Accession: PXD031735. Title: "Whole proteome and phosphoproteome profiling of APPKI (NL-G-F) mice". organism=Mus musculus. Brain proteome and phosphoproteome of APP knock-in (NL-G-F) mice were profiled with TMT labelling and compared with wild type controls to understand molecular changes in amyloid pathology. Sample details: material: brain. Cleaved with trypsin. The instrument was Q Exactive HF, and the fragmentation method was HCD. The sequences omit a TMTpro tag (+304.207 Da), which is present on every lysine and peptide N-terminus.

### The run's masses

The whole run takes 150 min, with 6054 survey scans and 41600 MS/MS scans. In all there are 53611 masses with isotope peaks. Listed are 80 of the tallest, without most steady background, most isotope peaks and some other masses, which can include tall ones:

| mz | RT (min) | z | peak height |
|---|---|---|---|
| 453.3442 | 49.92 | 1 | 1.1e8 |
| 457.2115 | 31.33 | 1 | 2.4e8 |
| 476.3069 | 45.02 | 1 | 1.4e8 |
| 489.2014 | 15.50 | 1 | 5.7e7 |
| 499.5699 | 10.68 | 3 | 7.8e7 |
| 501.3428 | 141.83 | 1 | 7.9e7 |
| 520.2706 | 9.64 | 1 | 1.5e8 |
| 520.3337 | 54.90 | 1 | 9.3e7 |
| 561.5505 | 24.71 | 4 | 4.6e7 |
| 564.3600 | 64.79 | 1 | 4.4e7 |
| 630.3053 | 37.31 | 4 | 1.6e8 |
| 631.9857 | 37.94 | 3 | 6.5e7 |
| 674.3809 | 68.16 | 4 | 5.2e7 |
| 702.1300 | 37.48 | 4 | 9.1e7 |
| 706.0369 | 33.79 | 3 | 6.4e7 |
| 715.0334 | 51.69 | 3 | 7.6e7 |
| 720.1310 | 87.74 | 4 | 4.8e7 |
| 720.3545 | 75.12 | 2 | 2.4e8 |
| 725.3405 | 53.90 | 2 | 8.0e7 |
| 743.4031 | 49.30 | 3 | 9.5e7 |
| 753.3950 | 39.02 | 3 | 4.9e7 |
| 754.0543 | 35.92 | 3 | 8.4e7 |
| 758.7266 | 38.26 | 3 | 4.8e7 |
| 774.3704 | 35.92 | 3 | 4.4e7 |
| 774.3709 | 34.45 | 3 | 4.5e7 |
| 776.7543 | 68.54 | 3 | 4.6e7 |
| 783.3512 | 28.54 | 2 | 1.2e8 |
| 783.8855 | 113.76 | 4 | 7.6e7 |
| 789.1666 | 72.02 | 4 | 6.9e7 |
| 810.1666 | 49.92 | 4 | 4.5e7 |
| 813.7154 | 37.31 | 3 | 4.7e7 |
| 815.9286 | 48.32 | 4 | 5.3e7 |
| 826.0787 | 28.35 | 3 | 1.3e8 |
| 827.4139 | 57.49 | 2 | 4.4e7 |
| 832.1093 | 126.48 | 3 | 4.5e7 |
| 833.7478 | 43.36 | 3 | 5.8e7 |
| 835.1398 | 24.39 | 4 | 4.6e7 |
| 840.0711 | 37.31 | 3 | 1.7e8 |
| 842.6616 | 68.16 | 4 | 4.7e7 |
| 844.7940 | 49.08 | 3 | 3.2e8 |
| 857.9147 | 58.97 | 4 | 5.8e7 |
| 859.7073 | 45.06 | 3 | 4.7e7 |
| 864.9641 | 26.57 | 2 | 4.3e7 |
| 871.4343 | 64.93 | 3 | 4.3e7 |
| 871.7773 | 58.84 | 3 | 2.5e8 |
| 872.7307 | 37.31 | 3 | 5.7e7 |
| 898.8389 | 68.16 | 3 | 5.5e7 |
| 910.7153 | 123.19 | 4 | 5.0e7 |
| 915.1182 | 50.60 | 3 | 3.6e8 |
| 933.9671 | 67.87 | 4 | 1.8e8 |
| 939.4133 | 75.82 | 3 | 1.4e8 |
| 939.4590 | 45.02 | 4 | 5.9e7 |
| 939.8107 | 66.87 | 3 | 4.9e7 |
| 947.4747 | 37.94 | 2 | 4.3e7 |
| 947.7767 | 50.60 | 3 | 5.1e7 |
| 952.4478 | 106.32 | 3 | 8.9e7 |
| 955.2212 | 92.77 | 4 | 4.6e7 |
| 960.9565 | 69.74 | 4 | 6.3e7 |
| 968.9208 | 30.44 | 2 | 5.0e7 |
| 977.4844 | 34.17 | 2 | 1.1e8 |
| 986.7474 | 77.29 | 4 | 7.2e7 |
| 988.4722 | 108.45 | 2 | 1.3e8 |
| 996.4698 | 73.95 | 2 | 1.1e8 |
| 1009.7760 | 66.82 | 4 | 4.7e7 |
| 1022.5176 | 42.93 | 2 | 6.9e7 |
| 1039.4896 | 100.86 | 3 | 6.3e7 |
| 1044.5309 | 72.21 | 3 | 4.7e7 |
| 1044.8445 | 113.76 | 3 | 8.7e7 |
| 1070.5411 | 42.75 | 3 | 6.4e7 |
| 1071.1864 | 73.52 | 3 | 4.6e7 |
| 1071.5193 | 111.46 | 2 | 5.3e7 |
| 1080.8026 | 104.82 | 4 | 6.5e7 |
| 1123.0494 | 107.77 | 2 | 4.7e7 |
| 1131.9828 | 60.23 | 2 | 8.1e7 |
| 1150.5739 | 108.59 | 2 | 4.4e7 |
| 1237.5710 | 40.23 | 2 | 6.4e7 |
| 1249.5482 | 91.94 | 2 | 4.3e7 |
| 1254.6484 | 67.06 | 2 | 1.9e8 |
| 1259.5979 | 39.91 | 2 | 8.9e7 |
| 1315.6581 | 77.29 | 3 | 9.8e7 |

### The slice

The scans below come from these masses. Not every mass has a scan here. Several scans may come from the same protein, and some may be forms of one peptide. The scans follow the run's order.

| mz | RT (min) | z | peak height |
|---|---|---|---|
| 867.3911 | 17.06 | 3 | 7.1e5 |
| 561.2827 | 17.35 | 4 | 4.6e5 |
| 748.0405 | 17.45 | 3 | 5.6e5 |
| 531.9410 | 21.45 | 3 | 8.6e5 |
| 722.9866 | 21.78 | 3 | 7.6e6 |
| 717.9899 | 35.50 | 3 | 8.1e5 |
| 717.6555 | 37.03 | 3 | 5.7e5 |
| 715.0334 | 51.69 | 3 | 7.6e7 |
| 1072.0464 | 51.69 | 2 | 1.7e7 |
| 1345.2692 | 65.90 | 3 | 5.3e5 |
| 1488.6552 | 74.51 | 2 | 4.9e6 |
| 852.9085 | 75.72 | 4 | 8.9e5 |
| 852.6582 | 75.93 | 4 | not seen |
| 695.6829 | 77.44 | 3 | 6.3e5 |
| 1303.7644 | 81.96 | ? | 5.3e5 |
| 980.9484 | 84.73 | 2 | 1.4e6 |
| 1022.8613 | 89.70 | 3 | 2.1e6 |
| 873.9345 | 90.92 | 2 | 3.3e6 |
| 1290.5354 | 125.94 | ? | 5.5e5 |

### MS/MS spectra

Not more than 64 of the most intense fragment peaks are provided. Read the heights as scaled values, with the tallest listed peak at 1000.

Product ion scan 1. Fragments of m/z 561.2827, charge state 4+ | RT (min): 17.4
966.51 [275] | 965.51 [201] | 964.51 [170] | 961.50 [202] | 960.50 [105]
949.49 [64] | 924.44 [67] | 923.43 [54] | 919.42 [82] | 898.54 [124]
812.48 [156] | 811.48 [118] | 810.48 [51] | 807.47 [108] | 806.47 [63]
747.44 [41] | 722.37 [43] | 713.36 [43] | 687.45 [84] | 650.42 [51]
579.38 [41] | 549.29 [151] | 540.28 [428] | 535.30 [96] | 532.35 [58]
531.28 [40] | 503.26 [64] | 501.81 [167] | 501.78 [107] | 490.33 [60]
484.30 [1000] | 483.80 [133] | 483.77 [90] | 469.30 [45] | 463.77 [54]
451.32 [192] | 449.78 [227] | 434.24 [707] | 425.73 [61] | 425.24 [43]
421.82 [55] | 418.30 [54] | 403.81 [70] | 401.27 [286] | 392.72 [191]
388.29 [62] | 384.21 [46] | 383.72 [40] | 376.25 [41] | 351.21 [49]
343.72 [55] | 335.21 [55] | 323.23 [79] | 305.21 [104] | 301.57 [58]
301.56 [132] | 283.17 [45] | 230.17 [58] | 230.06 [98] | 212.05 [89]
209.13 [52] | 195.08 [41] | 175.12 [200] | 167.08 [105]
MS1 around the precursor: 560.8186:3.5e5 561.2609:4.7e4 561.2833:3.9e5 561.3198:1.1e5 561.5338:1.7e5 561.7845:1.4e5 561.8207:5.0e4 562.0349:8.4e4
Ranked matches: {"ARHDT(ph)PDPS(ph)PPRK": "confident, 99%"}
Annotated peaks:
305.21  whole tag
335.21  b3^2+
351.21  PPR internal
376.25  b1
383.72  b4-H2O^2+
384.21  b4-NH3^2+
392.72  b4^2+
401.27  y4^2+
434.24  b5-H3PO4^2+
451.32  y1
484.30  y6-H3PO4^2+
532.35  b2
540.28  b7-H3PO4^2+
687.45  y3-NH3

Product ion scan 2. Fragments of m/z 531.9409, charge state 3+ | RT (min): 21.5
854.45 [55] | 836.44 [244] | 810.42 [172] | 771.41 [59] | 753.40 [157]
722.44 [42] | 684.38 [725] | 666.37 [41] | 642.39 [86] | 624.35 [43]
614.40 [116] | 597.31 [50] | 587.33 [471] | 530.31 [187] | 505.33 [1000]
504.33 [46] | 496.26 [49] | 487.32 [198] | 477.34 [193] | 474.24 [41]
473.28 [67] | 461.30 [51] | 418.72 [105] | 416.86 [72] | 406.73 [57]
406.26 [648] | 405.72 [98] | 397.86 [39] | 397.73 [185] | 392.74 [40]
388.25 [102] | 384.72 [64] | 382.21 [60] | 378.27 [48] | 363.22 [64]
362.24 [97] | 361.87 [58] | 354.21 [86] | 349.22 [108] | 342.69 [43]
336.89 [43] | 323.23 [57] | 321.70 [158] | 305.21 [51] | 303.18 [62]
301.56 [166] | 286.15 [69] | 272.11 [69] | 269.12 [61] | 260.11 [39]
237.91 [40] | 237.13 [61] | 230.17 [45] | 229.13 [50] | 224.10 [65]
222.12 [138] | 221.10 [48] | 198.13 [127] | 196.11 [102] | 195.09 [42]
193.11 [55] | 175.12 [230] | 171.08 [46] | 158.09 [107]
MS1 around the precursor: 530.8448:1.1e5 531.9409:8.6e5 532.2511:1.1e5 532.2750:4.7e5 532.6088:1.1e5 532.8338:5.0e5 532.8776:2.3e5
Ranked matches: {"TVHT(ph)SPGGGLGAR": "likely, 75%", "TVHTS(ph)PGGGLGAR": "unlikely, 20%"}
Annotated peaks (first sequence):
158.09  y1-NH3
175.12  y1
229.13  y2-NH3
237.13  VH internal
269.12  PGGG internal
286.15  y3-NH3
303.18  y3
305.21  whole tag
321.70  b3^2+
342.69  y8^2+
363.22  b4-H3PO4^2+
378.27  a1
382.21  PGGGL internal
406.26  b1
406.73  b5-H3PO4^2+
473.28  y5
477.34  a2
487.32  b2-H2O
496.26  y11-H3PO4^2+
505.33  b2
530.31  y6
587.33  y7
614.40  a3
642.39  b3
684.38  y8
753.40  y9-H2O
771.41  y9
854.45  y10-H3PO4

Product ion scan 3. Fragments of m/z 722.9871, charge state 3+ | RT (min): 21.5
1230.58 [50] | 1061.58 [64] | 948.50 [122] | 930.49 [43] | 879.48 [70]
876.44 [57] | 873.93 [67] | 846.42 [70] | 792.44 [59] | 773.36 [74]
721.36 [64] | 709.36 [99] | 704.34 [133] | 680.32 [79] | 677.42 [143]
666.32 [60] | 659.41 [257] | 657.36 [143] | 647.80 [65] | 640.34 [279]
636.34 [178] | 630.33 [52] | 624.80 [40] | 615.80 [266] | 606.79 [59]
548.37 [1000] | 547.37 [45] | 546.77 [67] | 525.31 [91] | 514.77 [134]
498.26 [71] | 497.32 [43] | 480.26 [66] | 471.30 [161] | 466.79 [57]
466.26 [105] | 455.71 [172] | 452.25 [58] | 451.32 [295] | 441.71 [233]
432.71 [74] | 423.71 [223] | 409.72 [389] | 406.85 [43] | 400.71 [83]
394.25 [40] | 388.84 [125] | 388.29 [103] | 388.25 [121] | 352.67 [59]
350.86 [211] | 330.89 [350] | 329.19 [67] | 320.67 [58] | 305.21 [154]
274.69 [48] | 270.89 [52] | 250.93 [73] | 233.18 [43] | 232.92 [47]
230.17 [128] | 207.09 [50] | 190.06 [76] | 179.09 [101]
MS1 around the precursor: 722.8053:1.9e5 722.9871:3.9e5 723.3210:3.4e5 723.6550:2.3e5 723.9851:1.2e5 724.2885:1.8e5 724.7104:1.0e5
Ranked matches: {"M(ox)HDS(ph)HLS(ph)SDEPK": "probable, 90%", "M(ox)HDS(ph)HLSS(ph)DEPK": "unlikely, 10%"}
Annotated peaks (first sequence):
274.69  y2^2+
305.21  whole tag
352.67  b3^2+
451.32  y1
452.25  b1
455.71  b5-H3PO4^2+
525.31  b2-CH4SO
548.37  y2
640.34  b3-CH4SO
659.41  y3-H2O
677.42  y3
704.34  b3
773.36  b4-H3PO4
792.44  y4
879.48  y5
948.50  y6-H3PO4
1061.58  y7-H3PO4

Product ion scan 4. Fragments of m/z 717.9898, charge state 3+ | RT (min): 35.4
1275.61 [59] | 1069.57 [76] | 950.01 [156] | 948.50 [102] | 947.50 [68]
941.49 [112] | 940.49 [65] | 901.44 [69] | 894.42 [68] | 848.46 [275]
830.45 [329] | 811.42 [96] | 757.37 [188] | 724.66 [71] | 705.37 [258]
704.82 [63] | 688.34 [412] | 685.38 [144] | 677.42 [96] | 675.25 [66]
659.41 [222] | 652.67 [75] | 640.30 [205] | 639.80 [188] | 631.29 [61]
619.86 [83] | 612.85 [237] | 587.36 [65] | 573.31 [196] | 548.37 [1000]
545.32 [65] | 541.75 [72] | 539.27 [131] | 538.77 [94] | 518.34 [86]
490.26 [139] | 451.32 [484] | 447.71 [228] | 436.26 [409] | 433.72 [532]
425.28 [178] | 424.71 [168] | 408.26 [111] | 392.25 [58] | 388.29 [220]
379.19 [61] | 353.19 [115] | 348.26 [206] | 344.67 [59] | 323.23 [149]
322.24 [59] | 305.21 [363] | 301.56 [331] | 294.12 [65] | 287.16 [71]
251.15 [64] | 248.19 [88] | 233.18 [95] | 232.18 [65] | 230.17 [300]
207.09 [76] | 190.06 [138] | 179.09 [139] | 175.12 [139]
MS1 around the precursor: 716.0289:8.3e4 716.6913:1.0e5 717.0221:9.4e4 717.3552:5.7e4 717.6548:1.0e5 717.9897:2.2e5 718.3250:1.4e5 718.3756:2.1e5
Ranked matches: {"MHDS(ph)HLS(ph)SDEPK selected as M+1": "possible, 55%", "MHDS(ph)HLSS(ph)DEPK selected as M+1": "possible, 40%"}
Annotated peaks (first sequence):
287.16  b2^2+
305.21  whole tag
344.67  b3^2+
379.19  b4-H3PO4^2+
408.26  a1
436.26  b1
447.71  b5-H3PO4^2+
451.32  y1
545.32  a2
548.37  y2
573.31  b2
640.30  y8-NH3^2+
659.41  y3-H2O
677.42  y3
688.34  b3
757.37  b4-H3PO4
894.42  b5-H3PO4
948.50  y6-H3PO4

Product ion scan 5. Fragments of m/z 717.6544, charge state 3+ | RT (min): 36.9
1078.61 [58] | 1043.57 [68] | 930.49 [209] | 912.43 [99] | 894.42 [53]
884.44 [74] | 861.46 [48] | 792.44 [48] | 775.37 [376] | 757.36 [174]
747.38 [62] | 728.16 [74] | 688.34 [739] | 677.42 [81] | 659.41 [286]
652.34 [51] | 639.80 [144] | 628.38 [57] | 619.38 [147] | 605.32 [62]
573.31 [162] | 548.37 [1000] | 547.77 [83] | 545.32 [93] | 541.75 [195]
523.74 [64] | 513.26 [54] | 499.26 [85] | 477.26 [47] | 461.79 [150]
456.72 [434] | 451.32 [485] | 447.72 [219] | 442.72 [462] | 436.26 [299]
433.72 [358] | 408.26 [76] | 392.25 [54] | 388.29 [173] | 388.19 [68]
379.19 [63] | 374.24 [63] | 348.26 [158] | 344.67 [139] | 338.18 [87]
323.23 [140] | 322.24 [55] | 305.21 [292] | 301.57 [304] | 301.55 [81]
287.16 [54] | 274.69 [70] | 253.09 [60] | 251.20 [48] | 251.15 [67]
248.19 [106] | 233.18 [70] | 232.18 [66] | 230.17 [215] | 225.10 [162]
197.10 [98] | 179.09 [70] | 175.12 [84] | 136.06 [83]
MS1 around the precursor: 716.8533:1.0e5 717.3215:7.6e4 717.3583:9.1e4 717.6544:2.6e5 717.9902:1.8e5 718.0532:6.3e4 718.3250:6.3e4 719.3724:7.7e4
Against scan 3, this peptide measures about 16.00 Da lighter. Shared peaks include scan 3's y1, y2, y2^2+, y3 and y4. Moved by the same mass, divided by the ion's charge: that scan's b1 to 436.26, b3 to 688.34, b3^2+ to 344.67.
Ranked matches: {"MHDSHLS(ph)S(ph)DEPK": "confident, 99%"}
Annotated peaks:
197.10  SH-CO internal
225.10  SH internal
251.15  HL internal
253.09  HD internal
274.69  y2^2+
287.16  b2^2+
305.21  whole tag
338.18  SHL internal
344.67  b3^2+
379.19  b4-H2O^2+
388.19  b4^2+
408.26  a1
436.26  b1
447.72  b5-H2O^2+
451.32  y1
456.72  b5^2+
513.26  b6^2+
545.32  a2
547.77  b7-H3PO4^2+
548.37  y2
573.31  b2
659.41  y3-H2O
677.42  y3
688.34  b3
747.38  a4
757.36  b4-H2O
775.37  b4
792.44  y4
861.46  y5-H3PO4
884.44  a5
894.42  b5-H2O
912.43  b5

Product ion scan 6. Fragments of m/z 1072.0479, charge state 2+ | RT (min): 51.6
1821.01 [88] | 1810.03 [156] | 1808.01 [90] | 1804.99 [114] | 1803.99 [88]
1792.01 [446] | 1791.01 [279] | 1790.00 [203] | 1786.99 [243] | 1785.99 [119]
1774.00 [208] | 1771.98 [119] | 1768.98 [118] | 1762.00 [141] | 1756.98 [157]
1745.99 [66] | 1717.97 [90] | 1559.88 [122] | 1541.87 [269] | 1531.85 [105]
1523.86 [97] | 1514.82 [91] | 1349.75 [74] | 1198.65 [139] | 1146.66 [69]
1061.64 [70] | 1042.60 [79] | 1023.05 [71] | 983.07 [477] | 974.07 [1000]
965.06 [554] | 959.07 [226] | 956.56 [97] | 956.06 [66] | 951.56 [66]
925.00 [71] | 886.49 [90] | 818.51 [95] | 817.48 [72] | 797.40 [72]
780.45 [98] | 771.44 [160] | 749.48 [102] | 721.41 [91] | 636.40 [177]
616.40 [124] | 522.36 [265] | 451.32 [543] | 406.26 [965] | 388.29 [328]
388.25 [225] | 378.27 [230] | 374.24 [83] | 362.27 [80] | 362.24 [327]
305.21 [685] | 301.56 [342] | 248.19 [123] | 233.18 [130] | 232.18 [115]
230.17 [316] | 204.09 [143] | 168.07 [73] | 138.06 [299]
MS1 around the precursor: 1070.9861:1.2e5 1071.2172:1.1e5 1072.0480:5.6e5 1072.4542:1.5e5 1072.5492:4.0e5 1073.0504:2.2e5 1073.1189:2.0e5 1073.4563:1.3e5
Ranked matches: {"TPLSNS(ph)RSS(ph)LNAK": "possible, 40%", "T(ph)PLSNSRSS(ph)LNAK": "unlikely, 25%", "TPLSNS(ph)RS(ph)SLNAK": "unlikely, 15%", "T(ph)PLSNSRS(ph)SLNAK": "unlikely, 10%"}
Annotated peaks (first sequence):
305.21  whole tag
378.27  a1
406.26  b1
451.32  y1
522.36  y2
616.40  b3
636.40  y3
749.48  y4
817.48  b5
818.51  y5-H3PO4
886.49  b6-H3PO4
1023.05  precursor-H3PO4^2+
1042.60  b7-H3PO4
1061.64  y7-H3PO4

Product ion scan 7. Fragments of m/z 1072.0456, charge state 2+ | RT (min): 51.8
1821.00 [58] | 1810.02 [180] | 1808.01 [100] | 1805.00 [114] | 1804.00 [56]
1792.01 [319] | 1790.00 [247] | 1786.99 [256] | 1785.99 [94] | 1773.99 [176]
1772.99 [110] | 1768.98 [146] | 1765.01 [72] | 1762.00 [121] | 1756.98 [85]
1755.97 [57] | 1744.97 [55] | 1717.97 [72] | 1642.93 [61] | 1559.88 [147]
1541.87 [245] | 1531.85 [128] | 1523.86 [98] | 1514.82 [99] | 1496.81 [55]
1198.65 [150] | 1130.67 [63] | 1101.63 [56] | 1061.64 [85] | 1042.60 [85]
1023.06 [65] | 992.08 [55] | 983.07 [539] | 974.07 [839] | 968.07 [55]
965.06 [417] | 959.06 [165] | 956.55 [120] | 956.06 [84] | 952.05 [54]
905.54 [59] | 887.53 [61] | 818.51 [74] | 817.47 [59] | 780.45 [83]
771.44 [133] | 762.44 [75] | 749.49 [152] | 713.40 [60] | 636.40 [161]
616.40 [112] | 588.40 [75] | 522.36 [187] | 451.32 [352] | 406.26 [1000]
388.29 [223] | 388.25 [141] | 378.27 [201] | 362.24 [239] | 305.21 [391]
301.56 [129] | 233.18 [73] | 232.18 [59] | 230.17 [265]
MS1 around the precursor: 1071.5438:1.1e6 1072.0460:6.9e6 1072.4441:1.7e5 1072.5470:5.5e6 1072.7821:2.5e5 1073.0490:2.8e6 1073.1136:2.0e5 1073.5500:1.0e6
Ranked matches: {"TPLSNS(ph)RSS(ph)LNAK": "likely, 65%", "TPLSNS(ph)RS(ph)SLNAK": "unlikely, 10%", "T(ph)PLSNSRSS(ph)LNAK": "unlikely, 10%", "TPLS(ph)NSRSS(ph)LNAK": "unlikely, 10%"}
Annotated peaks (first sequence):
305.21  whole tag
378.27  a1
406.26  b1
451.32  y1
522.36  y2
588.40  a3
616.40  b3
636.40  y3
749.49  y4
817.47  b5
818.51  y5-H3PO4
905.54  y6-H3PO4
1023.06  precursor-H3PO4^2+
1042.60  b7-H3PO4
1061.64  y7-H3PO4

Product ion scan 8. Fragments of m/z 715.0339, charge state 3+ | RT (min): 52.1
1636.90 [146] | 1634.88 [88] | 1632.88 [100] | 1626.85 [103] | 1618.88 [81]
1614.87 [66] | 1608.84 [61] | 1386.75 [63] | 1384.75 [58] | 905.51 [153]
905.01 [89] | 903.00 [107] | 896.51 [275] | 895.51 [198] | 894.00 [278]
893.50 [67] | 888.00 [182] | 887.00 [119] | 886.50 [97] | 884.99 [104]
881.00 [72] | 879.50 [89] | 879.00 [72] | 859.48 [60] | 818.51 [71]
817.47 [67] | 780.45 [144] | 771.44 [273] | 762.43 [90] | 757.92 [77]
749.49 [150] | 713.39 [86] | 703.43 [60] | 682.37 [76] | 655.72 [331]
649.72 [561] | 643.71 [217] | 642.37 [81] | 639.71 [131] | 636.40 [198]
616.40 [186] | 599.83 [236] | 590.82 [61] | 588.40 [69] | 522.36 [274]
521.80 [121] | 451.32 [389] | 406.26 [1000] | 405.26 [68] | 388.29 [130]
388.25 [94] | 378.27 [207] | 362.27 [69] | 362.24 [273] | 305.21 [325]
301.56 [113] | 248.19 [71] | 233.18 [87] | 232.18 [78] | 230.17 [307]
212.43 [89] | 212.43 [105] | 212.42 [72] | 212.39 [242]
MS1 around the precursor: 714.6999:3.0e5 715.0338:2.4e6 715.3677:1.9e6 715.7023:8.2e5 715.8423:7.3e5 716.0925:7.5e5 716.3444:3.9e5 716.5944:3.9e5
Ranked matches: {"TPLSNS(ph)RSS(ph)LNAK": "possible, 60%", "TPLSNS(ph)RS(ph)SLNAK": "unlikely, 30%", "TPLSNSRS(ph)S(ph)LNAK": "unlikely, 5%"}
Annotated peaks (first sequence):
305.21  whole tag
378.27  a1
406.26  b1
451.32  y1
521.80  b7-H3PO4^2+
522.36  y2
588.40  a3
616.40  b3
636.40  y3
682.37  precursor-H3PO4^3+
703.43  b4
749.49  y4
817.47  b5
818.51  y5-H3PO4
886.50  b6-H3PO4

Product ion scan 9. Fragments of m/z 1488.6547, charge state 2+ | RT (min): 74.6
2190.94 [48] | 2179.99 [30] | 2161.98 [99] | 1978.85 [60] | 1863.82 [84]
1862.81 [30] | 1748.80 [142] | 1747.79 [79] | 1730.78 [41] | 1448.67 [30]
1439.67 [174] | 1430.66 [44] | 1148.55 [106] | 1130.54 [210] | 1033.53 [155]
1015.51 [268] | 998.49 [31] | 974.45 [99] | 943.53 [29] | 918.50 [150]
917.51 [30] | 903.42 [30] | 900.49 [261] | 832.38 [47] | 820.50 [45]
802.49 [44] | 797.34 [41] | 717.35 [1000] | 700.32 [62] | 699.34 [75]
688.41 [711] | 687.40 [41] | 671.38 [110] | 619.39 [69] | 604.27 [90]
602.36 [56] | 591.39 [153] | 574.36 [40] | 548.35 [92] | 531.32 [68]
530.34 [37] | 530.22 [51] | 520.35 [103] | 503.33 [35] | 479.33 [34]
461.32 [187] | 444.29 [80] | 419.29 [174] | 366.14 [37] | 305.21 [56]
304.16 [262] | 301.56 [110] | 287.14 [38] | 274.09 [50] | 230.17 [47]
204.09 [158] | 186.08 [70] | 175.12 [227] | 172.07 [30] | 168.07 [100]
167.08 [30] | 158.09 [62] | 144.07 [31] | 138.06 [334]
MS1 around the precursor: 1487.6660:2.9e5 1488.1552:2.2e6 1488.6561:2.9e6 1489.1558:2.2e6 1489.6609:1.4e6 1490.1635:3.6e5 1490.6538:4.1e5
Ranked matches: {"RSAS(ph)PDDDLGSSNWEAADLGNEER selected as M+1": "likely, 80%", "RSAS(ph)PDDDLGSSN(deam)WEAADLGNEER": "unlikely, 15%"}
Annotated peaks (first sequence):
158.09  y1-NH3
172.07  GN internal
175.12  y1
287.14  y2-NH3
304.16  y2
305.21  whole tag
461.32  b1
520.35  a2
530.22  y4-NH3
530.34  b2-H2O
531.32  b2-NH3
548.35  b2
591.39  a3
602.36  b3-NH3
604.27  y5
619.39  b3
688.41  b4-H3PO4
699.34  y6-H2O
700.32  y6-NH3
717.35  y6
832.38  y7
900.49  b6-H3PO4
903.42  y8
974.45  y9
1015.51  b7-H3PO4
1130.54  b8-H3PO4
1730.78  y16-NH3
1747.79  y16
1748.80  y16 M+1
1862.81  y17
1863.82  y17 M+1

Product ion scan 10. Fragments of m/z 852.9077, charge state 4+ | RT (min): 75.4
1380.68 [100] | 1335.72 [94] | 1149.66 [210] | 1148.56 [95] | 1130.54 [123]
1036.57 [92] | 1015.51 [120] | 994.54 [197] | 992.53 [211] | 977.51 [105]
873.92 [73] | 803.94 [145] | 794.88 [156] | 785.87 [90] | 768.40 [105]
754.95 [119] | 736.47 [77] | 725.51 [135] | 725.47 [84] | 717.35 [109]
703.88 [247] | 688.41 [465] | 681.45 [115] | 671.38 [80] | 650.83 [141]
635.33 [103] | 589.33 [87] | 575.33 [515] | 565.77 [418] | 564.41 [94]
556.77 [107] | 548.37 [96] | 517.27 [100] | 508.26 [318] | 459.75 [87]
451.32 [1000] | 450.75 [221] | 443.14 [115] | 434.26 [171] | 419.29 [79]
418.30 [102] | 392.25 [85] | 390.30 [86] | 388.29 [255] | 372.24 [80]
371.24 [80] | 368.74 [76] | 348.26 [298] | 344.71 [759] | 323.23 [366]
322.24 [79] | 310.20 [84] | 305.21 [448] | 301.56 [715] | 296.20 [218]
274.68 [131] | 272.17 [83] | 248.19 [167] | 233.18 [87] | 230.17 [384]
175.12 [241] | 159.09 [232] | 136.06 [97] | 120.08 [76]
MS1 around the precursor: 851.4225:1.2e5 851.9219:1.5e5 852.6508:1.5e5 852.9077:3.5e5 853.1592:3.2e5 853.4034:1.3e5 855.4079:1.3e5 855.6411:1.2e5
Ranked matches: {"RSAS(ph)PDDDLGSSNWEAADLGNEERK selected as M+1": "confident, 99%"}
Annotated peaks:
159.09  imm. W
274.68  b2^2+
305.21  whole tag
310.20  b3^2+
344.71  b4-H3PO4^2+
368.74  y3^2+
443.14  PDDD internal
450.75  b6-H3PO4^2+
451.32  y1
508.26  b7-H3PO4^2+
565.77  b8-H3PO4^2+
575.33  y7^2+
650.83  b10-H3PO4^2+
688.41  b4-H3PO4
703.88  y10^2+
736.47  y3
768.40  y11^2+
794.88  b13-H3PO4^2+
1015.51  b7-H3PO4
1036.57  y6
1130.54  b8-H3PO4
1149.66  y7
1335.72  y9

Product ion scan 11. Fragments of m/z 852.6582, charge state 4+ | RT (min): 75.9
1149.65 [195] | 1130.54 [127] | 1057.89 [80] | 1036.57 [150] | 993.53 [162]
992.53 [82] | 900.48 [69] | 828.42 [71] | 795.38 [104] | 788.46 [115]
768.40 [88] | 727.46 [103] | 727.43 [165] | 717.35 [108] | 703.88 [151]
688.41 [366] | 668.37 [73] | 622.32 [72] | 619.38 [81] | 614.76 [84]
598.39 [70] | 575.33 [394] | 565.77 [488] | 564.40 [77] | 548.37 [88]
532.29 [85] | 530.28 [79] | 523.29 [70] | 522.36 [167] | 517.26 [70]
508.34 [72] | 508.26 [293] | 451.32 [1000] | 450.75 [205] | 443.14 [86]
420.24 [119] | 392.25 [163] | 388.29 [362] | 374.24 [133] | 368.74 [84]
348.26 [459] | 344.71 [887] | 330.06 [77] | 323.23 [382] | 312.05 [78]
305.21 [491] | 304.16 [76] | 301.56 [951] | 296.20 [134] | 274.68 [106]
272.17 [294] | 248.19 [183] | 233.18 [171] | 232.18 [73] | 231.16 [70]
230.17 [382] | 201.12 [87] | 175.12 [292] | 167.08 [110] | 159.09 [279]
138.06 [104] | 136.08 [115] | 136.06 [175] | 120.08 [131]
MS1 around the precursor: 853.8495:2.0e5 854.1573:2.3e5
Ranked matches: {"RSAS(ph)PDDDLGSSNWEAADLGNEERK": "confident, 99%"}
Annotated peaks:
159.09  imm. W
231.16  b1^2+
274.68  b2^2+
305.21  whole tag
344.71  b4-H3PO4^2+
368.74  y3^2+
443.14  PDDD internal
450.75  b6-H3PO4^2+
451.32  y1
508.26  b7-H3PO4^2+
565.77  b8-H3PO4^2+
575.33  y7^2+
614.76  b8^2+
619.38  b3
622.32  b9-H3PO4^2+
668.37  y9^2+
688.41  b4-H3PO4
703.88  y10^2+
768.40  y11^2+
900.48  b6-H3PO4
1036.57  y6
1130.54  b8-H3PO4
1149.65  y7

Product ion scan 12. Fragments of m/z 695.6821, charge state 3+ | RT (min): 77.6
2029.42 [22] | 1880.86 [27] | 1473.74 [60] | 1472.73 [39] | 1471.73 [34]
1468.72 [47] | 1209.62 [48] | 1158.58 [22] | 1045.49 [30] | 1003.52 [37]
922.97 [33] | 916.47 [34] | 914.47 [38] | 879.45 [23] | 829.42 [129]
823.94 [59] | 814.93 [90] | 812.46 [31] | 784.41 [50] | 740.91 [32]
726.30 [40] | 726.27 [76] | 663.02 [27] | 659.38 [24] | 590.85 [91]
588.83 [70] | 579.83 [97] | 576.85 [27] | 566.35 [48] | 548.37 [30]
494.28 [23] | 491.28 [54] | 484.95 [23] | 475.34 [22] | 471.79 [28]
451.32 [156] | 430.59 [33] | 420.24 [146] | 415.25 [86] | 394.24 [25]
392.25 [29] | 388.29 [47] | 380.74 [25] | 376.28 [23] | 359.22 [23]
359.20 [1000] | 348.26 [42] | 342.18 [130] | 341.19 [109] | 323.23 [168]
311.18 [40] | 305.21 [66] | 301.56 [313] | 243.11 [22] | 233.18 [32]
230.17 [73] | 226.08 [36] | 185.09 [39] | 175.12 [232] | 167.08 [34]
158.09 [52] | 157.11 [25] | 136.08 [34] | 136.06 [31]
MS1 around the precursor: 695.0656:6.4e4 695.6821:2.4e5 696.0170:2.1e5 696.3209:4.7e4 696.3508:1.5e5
Ranked matches: {"DALRS(ph)LTDLNQDPSR": "confident, 99%"}
Annotated peaks:
157.11  y1-H2O
158.09  y1-NH3
167.08  PS-H2O internal
175.12  y1
185.09  PS internal
243.11  NQ internal
305.21  whole tag
341.19  y3-H2O
342.18  y3-NH3
359.20  y3
380.74  b4^2+
392.25  a1
415.25  b5-H3PO4^2+
420.24  b1
471.79  b6-H3PO4^2+
491.28  b2
579.83  b8-H3PO4^2+
663.02  precursor-H3PO4^3+
784.41  y14-H3PO4^2+
814.93  b12-H3PO4^2+
829.42  y7
1045.49  y9
1158.58  y10

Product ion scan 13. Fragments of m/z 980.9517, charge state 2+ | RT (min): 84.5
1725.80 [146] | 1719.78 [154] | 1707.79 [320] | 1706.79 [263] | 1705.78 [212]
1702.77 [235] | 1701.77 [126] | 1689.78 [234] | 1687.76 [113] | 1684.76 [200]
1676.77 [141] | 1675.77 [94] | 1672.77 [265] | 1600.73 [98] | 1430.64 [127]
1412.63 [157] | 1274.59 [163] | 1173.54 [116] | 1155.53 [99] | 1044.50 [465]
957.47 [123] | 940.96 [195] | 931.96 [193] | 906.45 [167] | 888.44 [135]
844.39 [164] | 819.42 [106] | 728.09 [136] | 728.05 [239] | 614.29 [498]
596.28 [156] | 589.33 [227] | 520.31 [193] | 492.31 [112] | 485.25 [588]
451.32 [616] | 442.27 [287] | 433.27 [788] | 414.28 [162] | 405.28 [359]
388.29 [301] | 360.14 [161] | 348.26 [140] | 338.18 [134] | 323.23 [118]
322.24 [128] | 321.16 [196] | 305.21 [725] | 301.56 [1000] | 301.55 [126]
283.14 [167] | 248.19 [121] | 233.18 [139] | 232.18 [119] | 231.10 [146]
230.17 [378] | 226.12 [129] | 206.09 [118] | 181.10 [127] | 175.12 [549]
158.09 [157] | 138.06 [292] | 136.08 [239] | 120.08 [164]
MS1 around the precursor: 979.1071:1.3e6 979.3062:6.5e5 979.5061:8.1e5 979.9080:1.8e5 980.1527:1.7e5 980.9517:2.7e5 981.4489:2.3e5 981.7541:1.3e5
Ranked matches: {"QSS(ph)TESITEEFYR": "probable, 95%"}
Annotated peaks:
120.08  imm. F
136.08  imm. Y
158.09  y1-NH3
175.12  y1
231.10  TE internal
305.21  whole tag
321.16  y2-NH3
338.18  y2
360.14  TEE internal
405.28  a1
433.27  b1
485.25  y3
492.31  a2
520.31  b2
589.33  b3-H3PO4
596.28  y4-H2O
614.29  y4
819.42  b5-H3PO4
844.39  y6
906.45  b6-H3PO4
931.96  precursor-H3PO4^2+
957.47  y7
1044.50  y8
1155.53  y9-H2O
1173.54  y9
1274.59  y10
1430.64  y12-H3PO4

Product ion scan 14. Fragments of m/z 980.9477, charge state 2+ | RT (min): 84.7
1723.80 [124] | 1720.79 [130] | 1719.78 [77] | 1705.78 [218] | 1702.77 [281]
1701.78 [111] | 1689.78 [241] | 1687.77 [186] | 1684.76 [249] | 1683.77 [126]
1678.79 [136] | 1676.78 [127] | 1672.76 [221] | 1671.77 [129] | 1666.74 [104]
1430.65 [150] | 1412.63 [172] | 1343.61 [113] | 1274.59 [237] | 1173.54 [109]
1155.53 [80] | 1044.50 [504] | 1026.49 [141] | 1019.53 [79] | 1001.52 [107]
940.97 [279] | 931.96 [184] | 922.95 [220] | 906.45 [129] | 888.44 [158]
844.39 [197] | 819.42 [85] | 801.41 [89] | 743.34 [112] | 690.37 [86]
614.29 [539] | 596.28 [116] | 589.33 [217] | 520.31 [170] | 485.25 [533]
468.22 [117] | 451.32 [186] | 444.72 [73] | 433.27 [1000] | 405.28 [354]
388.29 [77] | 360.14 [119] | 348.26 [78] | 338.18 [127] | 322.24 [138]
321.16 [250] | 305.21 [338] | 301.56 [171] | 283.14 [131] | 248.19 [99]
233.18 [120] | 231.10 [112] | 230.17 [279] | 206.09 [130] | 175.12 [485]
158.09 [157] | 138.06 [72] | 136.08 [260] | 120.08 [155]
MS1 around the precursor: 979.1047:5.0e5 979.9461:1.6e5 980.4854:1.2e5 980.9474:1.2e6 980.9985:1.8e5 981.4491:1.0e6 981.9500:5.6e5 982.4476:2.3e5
The same precursor as scan 13 and at about the same time. Shared peaks include scan 13's y1, y2, y3, y4, y6, y8, y9 and y10.
Ranked matches: {"QSS(ph)TESITEEFYR": "confident, 98%"}
Annotated peaks:
120.08  imm. F
136.08  imm. Y
158.09  y1-NH3
175.12  y1
231.10  TE internal
305.21  whole tag
321.16  y2-NH3
338.18  y2
360.14  TEE internal
405.28  a1
433.27  b1
468.22  y3-NH3
485.25  y3
520.31  b2
589.33  b3-H3PO4
596.28  y4-H2O
614.29  y4
690.37  b4-H3PO4
743.34  y5
819.42  b5-H3PO4
844.39  y6
906.45  b6-H3PO4
931.96  precursor-H3PO4^2+
1019.53  b7-H3PO4
1026.49  y8-H2O
1044.50  y8
1155.53  y9-H2O
1173.54  y9
1274.59  y10
1343.61  y11-H3PO4
1430.65  y12-H3PO4

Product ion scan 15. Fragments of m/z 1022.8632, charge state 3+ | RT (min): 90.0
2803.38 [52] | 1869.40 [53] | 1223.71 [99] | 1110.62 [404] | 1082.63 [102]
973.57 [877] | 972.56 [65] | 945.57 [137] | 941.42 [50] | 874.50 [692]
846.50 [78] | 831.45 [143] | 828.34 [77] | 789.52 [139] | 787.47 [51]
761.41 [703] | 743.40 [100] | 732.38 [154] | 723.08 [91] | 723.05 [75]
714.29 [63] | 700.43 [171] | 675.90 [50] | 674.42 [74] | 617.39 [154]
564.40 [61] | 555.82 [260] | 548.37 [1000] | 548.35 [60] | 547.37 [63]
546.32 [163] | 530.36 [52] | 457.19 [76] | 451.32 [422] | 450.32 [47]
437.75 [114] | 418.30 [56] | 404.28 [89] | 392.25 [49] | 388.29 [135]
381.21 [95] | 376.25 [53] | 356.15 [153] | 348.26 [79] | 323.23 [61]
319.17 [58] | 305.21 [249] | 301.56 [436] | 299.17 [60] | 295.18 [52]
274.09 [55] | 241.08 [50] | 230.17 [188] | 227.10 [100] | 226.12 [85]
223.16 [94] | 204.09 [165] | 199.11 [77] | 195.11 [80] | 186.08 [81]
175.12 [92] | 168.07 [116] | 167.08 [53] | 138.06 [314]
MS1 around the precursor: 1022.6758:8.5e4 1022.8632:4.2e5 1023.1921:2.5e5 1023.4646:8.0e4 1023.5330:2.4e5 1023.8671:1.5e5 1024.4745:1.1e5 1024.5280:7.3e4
Ranked matches: {"PGSSQLVHIPEETQENISTS(ph)PK": "likely, 80%"}
Annotated peaks:
199.11  PE-CO internal
227.10  PE internal
305.21  whole tag
356.15  PEE internal
451.32  y1
457.19  PEET internal
530.36  y2-H2O
546.32  b3
548.37  y2
555.82  b8^2+
617.39  y3-H3PO4
714.29  PEETQE internal
743.40  b5-H2O
761.41  b5
831.45  b13-H2O^2+
846.50  a6
874.50  b6
945.57  a7
973.57  b7
1082.63  a8
1110.62  b8
1223.71  b9

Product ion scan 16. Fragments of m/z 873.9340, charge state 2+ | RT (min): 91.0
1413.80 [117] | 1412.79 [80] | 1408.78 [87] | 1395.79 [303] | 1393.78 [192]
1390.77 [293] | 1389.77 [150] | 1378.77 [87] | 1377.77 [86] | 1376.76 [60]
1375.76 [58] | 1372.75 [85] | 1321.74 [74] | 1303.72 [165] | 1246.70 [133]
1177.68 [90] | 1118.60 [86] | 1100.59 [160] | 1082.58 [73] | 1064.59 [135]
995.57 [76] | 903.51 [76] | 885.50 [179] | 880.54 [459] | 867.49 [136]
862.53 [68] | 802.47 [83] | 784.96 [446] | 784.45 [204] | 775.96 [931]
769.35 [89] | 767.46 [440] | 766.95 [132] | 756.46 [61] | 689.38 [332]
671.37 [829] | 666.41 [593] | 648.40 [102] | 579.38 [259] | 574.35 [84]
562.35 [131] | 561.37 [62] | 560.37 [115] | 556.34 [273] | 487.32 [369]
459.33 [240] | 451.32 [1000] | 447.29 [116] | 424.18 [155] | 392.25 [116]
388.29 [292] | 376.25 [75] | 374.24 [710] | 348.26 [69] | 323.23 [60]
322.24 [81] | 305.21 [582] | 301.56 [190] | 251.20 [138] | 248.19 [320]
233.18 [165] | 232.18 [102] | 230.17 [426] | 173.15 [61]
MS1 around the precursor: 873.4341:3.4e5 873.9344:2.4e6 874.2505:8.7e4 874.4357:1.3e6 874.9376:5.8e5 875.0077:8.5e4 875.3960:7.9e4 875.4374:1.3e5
Ranked matches: {"S(ph)LS(ph)DLTSQK": "likely, 65%", "S(ph)LSDLTS(ph)QK": "unlikely, 25%", "S(ph)LSDLT(ph)SQK": "unlikely, 10%"}
Annotated peaks (first sequence):
305.21  whole tag
451.32  y1
487.32  b2-H3PO4
561.37  y2-H2O
562.35  y2-NH3
579.38  y2
648.40  y3-H2O
666.41  y3
767.46  y4
769.35  b4-H3PO4
862.53  y5-H2O
880.54  y5
995.57  y6
1064.59  y7-H3PO4
1177.68  y8-H3PO4

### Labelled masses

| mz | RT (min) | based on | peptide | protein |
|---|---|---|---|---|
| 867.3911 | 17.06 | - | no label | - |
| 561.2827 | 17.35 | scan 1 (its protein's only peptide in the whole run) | ARHDT(ph)PDPS(ph)PPRK | Bud13 (rests on one peptide) |
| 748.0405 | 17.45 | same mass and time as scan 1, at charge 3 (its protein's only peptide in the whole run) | ARHDT(ph)PDPS(ph)PPRK | Bud13 (rests on one peptide) |
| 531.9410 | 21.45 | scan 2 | TVHT(ph)SPGGGLGAR (site uncertain) | Plppr4 |
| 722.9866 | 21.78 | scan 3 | M(ox)HDS(ph)HLS(ph)SDEPK (site uncertain) | Slc1a2 |
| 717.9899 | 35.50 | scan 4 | MHDS(ph)HLS(ph)SDEPK selected as M+1 (site uncertain) | Slc1a2 |
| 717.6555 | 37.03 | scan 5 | MHDSHLS(ph)S(ph)DEPK | Slc1a2 |
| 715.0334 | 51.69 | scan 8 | TPLSNS(ph)RSS(ph)LNAK (site uncertain) | Kcnd2 |
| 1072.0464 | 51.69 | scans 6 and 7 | TPLSNS(ph)RSS(ph)LNAK (site uncertain) | Kcnd2 |
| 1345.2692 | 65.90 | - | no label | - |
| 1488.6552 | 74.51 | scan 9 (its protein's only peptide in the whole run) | RSAS(ph)PDDDLGSSNWEAADLGNEER selected as M+1 (uncertain) | Smap (rests on one peptide) |
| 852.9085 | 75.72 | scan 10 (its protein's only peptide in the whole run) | RSAS(ph)PDDDLGSSNWEAADLGNEERK selected as M+1 | Smap (rests on one peptide) |
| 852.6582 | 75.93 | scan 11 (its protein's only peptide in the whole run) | RSAS(ph)PDDDLGSSNWEAADLGNEERK | Smap (rests on one peptide) |
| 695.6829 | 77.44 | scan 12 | DALRS(ph)LTDLNQDPSR | Plppr4 |
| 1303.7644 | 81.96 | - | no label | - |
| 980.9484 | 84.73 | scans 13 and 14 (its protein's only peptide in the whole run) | QSS(ph)TESITEEFYR | Sphkap (rests on one peptide) |
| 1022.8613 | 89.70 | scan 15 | PGSSQLVHIPEETQENISTS(ph)PK (uncertain) | Plppr4, if the peptide is right |
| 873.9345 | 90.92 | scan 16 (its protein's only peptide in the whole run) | S(ph)LS(ph)DLTSQK (site uncertain) | Fv1 (rests on one peptide) |
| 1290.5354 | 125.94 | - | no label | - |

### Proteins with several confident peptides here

- Scans 2 and 12: 2 peptides of Phospholipid phosphatase-related protein type 4 (Plppr4, Q7TME0). These scans cover residues 33-45 and 343-357 of its 766 residues. Scan 15 may belong here too.
- Scans 9, 10 and 11: 2 peptides of Small acidic protein (Smap, Q9R0P4). These scans cover residues 14-38 of its 181 residues.